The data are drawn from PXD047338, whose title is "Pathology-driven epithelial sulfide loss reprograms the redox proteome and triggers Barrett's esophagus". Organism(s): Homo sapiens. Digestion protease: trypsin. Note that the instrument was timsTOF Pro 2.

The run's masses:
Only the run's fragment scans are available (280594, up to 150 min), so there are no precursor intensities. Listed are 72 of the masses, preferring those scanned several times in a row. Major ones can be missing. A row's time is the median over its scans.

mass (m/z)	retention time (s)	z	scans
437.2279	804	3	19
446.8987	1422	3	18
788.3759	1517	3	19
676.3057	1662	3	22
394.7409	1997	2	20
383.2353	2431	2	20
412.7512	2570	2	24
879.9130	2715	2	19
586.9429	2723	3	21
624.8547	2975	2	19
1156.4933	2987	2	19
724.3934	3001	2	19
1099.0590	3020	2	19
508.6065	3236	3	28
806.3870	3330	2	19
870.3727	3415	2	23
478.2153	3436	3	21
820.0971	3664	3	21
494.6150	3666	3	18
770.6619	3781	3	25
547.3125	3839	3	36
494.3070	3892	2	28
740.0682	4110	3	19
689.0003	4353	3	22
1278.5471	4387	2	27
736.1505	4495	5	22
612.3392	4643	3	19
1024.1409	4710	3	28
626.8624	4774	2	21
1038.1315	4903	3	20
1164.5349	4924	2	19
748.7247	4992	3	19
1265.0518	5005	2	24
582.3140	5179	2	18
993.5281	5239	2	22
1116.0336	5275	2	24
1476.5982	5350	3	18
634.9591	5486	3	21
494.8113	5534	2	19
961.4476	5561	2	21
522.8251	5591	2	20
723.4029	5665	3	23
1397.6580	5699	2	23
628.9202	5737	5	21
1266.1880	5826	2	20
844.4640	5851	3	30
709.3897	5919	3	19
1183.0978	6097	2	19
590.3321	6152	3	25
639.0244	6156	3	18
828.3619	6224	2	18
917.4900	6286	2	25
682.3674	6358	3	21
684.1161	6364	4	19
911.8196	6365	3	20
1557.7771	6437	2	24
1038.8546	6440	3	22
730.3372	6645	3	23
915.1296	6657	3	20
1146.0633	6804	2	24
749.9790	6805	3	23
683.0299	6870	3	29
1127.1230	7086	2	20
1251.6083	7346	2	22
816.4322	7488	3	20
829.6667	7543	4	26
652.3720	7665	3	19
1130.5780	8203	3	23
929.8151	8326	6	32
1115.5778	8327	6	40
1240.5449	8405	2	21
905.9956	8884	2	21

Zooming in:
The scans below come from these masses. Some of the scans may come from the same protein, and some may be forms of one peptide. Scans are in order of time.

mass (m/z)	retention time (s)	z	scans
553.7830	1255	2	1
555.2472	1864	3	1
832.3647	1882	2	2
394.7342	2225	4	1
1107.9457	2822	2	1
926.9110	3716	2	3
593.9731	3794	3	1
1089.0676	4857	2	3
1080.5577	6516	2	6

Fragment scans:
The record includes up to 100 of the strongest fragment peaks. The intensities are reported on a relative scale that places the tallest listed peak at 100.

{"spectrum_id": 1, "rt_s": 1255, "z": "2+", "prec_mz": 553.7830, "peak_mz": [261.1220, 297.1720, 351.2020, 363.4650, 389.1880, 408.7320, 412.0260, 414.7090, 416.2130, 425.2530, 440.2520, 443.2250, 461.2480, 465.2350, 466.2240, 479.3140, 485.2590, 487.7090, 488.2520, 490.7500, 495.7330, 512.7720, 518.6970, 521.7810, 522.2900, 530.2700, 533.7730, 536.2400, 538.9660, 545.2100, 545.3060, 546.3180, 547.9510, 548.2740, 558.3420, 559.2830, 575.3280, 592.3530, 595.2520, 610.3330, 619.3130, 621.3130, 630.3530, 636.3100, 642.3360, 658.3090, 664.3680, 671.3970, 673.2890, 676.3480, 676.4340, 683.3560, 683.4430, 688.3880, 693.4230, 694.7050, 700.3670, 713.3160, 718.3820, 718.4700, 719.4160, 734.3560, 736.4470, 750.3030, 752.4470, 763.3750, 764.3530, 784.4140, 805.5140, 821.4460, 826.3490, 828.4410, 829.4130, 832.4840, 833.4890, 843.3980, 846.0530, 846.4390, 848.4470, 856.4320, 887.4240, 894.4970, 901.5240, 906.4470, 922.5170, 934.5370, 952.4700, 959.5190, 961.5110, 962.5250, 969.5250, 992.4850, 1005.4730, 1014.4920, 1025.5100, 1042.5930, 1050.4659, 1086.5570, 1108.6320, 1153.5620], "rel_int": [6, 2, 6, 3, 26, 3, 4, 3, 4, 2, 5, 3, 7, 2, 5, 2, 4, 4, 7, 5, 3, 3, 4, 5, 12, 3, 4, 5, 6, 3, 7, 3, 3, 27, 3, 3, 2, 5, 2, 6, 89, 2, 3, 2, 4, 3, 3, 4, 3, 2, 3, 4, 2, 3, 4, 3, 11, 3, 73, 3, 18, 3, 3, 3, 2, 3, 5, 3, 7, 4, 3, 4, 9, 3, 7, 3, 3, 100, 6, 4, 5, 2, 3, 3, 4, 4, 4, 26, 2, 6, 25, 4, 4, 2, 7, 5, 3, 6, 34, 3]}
Peak annotations: 461.2480 [y4], 548.2740 [y5 +S], 619.3130 [y6 +A], 718.3820 [y7 +V], 846.4390 [y8 +Q], 959.5190 [y9 +L], 261.1220 [b2 +M[Oxidation]L], 389.1880 [b3 +Q], 488.2520 [b4 +V], 559.2830 [b5 +A], 530.2700 [y5-H2O], 700.3670 [y7-H2O], 828.4410 [y8-H2O], 829.4130 [y8-NH3], 521.7810 [prec-CH4SO^2+]
Likeliest peptide: M[Oxidation]LQVASQASR 0.99
Source protein: WW domain-binding protein 2 (WBP2, Q969T9)

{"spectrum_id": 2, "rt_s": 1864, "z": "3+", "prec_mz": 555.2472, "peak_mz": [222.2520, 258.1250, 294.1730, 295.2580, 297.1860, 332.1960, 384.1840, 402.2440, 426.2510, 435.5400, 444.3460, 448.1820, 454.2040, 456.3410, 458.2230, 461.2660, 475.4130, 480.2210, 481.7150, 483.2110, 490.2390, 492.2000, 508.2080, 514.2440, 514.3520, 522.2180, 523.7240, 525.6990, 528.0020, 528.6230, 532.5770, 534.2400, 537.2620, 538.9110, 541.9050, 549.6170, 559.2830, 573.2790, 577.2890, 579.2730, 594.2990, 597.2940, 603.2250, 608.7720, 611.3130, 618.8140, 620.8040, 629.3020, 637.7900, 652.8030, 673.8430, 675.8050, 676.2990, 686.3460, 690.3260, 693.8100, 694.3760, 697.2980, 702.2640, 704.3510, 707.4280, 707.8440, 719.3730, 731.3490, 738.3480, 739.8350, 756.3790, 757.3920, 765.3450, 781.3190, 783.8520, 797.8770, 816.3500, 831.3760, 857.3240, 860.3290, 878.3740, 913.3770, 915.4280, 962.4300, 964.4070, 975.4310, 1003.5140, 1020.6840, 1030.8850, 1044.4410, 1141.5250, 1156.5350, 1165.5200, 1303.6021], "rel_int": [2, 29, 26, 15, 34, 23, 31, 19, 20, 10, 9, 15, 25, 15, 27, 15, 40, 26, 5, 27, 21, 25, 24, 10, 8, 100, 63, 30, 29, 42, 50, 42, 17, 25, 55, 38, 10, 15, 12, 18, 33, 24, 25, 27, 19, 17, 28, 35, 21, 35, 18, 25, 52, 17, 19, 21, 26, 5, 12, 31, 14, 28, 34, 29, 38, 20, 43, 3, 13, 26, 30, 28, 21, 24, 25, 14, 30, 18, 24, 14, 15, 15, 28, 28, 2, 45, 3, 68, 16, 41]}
Peak annotations: none
Likeliest peptide: no peptide assigned

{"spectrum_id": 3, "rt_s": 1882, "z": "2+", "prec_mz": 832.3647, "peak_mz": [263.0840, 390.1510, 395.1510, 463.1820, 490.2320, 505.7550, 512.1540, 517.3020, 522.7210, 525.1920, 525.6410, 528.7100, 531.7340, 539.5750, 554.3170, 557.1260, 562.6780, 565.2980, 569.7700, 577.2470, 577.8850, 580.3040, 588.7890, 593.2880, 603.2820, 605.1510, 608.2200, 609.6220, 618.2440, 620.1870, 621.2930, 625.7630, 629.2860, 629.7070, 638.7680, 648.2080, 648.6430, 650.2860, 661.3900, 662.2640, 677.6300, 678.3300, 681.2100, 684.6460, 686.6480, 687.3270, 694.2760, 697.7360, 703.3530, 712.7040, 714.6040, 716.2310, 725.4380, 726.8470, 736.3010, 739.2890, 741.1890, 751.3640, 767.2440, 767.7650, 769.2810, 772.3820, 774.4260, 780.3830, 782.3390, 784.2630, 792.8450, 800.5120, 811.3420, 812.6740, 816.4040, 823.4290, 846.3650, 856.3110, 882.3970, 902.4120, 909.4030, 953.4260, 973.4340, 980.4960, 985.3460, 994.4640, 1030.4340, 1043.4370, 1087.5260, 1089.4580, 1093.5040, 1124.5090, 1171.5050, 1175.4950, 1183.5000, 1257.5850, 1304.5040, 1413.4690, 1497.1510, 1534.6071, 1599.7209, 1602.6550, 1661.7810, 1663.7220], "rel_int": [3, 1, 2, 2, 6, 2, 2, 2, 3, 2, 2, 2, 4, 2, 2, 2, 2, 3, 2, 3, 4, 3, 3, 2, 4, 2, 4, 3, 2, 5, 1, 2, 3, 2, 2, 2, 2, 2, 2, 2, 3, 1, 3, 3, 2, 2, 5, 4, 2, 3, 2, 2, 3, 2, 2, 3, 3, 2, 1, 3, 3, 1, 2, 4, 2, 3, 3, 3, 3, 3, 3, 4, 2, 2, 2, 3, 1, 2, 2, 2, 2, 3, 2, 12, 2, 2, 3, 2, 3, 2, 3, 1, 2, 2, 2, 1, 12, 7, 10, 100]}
Peak annotations: 1043.4370 [y9], 1257.5850 [y11 +TL], 629.2860 [y11^2+], 621.2930 [b5], 569.7700 [y10-H2O^2+], 603.2820 [b5-H2O], 736.3010 [b13-H2O^2+], 1663.7220 [prec]
Likeliest peptide: DYQTLPDGHM[Oxidation]PAM[Oxidation]R 0.60
Source protein: Actin-binding LIM protein 1 (ABLIM1, O14639), if the peptide is right

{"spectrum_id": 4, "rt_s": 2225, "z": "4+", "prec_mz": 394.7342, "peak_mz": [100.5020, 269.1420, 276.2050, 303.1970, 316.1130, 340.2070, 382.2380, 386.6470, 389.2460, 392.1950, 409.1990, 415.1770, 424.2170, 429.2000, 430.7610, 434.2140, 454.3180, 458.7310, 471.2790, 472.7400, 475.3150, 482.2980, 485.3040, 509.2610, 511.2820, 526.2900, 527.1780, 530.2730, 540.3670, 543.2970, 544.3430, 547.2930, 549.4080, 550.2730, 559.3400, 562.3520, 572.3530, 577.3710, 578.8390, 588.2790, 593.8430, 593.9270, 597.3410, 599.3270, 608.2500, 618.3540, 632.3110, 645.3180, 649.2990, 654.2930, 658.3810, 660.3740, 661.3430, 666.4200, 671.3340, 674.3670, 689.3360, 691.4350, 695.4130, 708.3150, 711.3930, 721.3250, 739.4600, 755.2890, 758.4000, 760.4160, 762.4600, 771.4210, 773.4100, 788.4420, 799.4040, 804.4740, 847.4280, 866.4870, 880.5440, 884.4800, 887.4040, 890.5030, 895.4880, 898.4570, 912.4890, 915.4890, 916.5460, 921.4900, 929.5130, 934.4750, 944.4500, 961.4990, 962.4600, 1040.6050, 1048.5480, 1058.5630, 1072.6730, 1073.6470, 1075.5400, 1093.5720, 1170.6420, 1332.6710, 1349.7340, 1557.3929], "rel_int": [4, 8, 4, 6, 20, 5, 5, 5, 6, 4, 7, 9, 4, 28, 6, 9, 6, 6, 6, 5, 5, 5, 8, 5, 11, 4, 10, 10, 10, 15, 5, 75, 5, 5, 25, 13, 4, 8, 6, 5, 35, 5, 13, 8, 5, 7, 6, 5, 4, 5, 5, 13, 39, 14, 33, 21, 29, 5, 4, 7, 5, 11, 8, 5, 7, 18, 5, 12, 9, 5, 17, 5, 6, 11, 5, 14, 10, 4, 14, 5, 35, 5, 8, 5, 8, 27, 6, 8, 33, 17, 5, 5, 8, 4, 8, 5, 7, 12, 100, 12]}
Peak annotations: 475.3150 [y4], 562.3520 [y5 +S], 762.4600 [y7 +TV], 916.5460 [y9 +PG], 593.8430 [y11^2+ +NR], 1349.7340 [y12 +Y], 660.3740 [b5], 915.4890 [b8 +PGT], 544.3430 [y5-H2O], 898.4570 [b8-NH3]
Likeliest peptide: LLYNRPGTVSSLKK 0.99
Source protein: Protein DEK (DEK, P35659)

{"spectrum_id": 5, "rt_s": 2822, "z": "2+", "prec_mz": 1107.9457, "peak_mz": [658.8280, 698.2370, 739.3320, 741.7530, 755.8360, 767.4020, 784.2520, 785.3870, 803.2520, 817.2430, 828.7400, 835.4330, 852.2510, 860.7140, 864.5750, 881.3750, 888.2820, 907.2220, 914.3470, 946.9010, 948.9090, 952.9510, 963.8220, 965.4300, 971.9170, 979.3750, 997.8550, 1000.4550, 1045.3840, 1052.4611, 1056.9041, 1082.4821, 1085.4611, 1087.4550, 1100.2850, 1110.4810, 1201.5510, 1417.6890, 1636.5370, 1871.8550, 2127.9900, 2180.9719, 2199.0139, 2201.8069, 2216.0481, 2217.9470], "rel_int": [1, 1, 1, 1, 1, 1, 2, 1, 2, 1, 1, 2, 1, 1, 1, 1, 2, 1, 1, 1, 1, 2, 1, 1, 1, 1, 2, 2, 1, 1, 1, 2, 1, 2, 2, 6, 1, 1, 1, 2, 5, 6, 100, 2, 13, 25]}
Peak annotations: none
Likeliest peptide: no confident match

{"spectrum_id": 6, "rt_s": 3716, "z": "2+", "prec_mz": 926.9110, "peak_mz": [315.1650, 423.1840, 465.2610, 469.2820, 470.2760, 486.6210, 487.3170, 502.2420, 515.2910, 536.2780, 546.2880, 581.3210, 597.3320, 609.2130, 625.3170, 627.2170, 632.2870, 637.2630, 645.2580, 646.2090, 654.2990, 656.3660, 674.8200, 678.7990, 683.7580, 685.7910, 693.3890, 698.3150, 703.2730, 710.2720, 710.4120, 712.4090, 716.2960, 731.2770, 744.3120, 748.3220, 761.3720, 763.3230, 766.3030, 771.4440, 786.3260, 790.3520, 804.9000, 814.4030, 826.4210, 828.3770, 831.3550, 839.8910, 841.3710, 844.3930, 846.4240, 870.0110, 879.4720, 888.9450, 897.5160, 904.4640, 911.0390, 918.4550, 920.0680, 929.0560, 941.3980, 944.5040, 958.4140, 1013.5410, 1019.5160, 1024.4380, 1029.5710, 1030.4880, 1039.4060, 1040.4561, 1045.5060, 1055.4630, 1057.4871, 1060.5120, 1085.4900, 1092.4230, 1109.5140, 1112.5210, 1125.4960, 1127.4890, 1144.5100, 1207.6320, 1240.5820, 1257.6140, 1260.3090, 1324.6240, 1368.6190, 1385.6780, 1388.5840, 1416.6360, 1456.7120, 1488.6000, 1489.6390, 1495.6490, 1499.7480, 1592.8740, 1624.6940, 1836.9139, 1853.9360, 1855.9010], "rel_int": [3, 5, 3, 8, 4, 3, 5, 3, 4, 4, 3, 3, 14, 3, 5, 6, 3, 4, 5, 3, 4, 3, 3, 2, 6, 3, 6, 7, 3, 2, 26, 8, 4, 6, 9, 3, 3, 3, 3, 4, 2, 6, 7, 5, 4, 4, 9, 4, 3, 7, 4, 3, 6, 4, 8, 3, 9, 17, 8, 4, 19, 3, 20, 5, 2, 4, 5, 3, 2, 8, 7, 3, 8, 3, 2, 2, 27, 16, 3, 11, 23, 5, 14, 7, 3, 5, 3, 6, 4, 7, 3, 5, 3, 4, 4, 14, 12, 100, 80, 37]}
Peak annotations: 423.1840 [y3 +EM[Oxidation]K], 536.2780 [y4 +L], 1109.5140 [y9], 1495.6490 [y13], 748.3220 [y13^2+], 1624.6940 [y14 +E], 744.3120 [b7], 841.3710 [b8 +P], 627.2170 [b6-H2O], 1039.4060 [b10-H2O]
Likeliest peptide: EVEGDDVPESIM[Oxidation]LEM[Oxidation]K 0.90
Source protein: Heterogeneous nuclear ribonucleoprotein U-like protein 2 (HNRNPUL2, Q1KMD3)

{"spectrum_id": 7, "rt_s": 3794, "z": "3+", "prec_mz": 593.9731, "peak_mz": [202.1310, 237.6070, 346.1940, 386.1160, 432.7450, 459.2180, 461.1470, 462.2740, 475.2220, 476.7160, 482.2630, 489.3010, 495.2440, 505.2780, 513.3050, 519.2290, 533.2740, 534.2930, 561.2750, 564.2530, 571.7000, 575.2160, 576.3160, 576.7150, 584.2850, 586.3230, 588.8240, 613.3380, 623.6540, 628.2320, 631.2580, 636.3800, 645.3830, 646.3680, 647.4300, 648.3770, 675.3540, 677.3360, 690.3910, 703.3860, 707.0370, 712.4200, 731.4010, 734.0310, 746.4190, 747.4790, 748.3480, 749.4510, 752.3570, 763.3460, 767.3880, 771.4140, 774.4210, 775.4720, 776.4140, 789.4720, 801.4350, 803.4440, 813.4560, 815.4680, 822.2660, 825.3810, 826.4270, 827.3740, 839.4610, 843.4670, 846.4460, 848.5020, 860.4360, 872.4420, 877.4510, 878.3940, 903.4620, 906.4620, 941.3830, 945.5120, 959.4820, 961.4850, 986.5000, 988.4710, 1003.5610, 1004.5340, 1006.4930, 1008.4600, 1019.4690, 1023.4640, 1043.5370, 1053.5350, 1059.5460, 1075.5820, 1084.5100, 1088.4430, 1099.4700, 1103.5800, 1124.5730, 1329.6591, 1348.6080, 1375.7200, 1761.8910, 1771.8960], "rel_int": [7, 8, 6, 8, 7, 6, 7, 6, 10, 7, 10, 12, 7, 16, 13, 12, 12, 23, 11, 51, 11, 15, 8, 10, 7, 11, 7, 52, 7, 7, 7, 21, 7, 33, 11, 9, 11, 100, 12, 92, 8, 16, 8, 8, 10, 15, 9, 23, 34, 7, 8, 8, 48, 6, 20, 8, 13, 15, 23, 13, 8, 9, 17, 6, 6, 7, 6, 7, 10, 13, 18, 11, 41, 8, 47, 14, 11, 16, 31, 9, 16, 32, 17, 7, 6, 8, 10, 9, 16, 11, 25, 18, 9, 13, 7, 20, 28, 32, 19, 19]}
Peak annotations: 564.2530 [y4], 677.3360 [y5 +L], 877.4510 [y7 +TV], 1006.4930 [y8 +E], 533.2740 [b4], 646.3680 [b5 +L], 703.3860 [b6 +G], 774.4210 [b7 +A], 903.4620 [b8 +E], 1103.5800 [b10 +TV], 613.3380 [y5-CH4SO], 813.4560 [y7-CH4SO], 986.5000 [b9-H2O], 1075.5820 [a10]
Likeliest peptide: RYNVLGAETVLNQM[Oxidation]R 0.99
Source protein: Heterogeneous nuclear ribonucleoprotein U-like protein 2 (HNRNPUL2, Q1KMD3)

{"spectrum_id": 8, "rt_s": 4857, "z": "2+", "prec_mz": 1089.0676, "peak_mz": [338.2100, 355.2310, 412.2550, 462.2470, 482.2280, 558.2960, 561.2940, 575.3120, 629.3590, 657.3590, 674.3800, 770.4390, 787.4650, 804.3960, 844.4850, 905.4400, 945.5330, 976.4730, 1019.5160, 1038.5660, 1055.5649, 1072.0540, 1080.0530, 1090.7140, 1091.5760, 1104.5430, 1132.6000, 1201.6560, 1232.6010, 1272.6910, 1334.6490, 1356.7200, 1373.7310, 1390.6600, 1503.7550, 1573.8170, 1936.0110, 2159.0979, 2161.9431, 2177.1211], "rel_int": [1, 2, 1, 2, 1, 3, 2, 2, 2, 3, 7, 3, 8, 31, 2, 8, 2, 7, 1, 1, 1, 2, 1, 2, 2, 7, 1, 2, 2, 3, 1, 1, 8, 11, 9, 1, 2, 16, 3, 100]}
Peak annotations: 482.2280 [y4], 804.3960 [y8], 905.4400 [y9 +T], 976.4730 [y10 +A], 1104.5430 [y11 +Q], 1232.6010 [y12 +Q], 1390.6600 [y14 +GT], 1503.7550 [y15 +I], 1936.0110 [y19], 355.2310 [b3 +QII], 412.2550 [b4 +G], 575.3120 [b5 +Y], 674.3800 [b6 +V], 787.4650 [b7 +I], 844.4850 [b8 +G], 945.5330 [b9 +T], 1201.6560 [b11 +QQ], 1272.6910 [b12 +A], 1373.7310 [b13 +T], 338.2100 [b3-NH3], 558.2960 [b5-NH3], 657.3590 [b6-NH3], 770.4390 [b7-NH3], 1055.5649 [b10-H2O], 1356.7200 [b13-NH3], 1080.0530 [prec-H2O^2+], 2177.1211 [prec]
Likeliest peptide: QIIGYVIGTQQATPGPAYSGR 0.99
Source protein: Cell adhesion molecule CEACAM5 (CEACAM5, P06731)

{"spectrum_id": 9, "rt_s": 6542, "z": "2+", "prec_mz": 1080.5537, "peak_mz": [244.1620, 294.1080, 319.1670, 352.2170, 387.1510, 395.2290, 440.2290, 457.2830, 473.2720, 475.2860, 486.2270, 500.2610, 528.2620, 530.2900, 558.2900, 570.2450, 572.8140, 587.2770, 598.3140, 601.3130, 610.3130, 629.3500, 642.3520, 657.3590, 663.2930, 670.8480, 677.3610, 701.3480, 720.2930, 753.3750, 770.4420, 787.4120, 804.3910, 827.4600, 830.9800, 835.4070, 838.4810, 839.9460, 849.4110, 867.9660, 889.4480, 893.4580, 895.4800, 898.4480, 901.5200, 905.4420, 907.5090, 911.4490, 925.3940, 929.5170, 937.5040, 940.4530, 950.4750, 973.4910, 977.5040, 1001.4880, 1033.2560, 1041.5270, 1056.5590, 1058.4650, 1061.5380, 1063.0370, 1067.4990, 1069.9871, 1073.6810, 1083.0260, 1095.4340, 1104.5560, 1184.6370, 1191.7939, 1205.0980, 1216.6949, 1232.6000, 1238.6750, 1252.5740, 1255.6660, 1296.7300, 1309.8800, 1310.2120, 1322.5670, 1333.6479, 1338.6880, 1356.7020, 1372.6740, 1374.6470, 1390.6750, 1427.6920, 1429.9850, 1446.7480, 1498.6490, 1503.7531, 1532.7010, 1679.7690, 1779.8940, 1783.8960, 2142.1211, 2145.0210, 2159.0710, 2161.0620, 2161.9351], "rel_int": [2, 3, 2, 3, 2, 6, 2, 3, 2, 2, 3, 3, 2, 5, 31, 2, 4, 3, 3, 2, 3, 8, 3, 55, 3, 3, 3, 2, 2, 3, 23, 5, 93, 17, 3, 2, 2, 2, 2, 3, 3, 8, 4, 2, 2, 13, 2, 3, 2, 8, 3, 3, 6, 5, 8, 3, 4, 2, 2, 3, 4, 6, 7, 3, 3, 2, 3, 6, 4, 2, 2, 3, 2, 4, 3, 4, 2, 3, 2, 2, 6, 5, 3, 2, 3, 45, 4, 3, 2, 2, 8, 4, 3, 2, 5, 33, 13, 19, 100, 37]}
Compared with scan 8, this peptide measures about 17.03 Da lighter. Shared peaks include scan 8's y8, y9, y11, y12, y14 and y15. Moved by the same mass: that scan's b4 to 395.2290, b5 to 558.2900, b6 to 657.3590, b7 to 770.4420, b8 to 827.4600.
Peak annotations: 319.1670 [y3 +SGR], 804.3910 [y8], 905.4420 [y9 +T], 1104.5560 [y11 +QA], 1232.6000 [y12 +Q], 1333.6479 [y13 +T], 1390.6750 [y14 +G], 1503.7531 [y15 +I], 395.2290 [b4], 558.2900 [b5 +Y], 657.3590 [b6 +V], 770.4420 [b7 +I], 827.4600 [b8 +G], 1056.5590 [b10 +TQ], 1184.6370 [b11 +Q], 1255.6660 [b12 +A], 1356.7020 [b13 +T], 1372.6740 [y14-H2O], 1338.6880 [b13-H2O]
Likeliest peptide: [Gln->pyro-Glu]-QIIGYVIGTQQATPGPAYSGR 0.99
Source protein: Cell adhesion molecule CEACAM5 (CEACAM5, P06731)

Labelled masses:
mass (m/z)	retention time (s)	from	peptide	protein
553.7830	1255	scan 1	M[Oxidation]LQVASQASR	WBP2
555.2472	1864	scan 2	unknown	-
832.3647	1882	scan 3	DYQTLPDGHM[Oxidation]PAM[Oxidation]R (uncertain)	ABLIM1, if the peptide is right
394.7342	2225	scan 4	LLYNRPGTVSSLKK	DEK
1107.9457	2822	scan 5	unknown	-
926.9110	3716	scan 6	EVEGDDVPESIM[Oxidation]LEM[Oxidation]K	HNRNPUL2
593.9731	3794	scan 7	RYNVLGAETVLNQM[Oxidation]R	HNRNPUL2
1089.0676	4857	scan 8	QIIGYVIGTQQATPGPAYSGR	CEACAM5
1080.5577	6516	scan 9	[Gln->pyro-Glu]-QIIGYVIGTQQATPGPAYSGR	CEACAM5

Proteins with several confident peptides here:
- Scans 6 and 7: 2 peptides of Heterogeneous nuclear ribonucleoprotein U-like protein 2 (HNRNPUL2, Q1KMD3). These scans cover residues 480-494 and 578-593 of its 747 residues.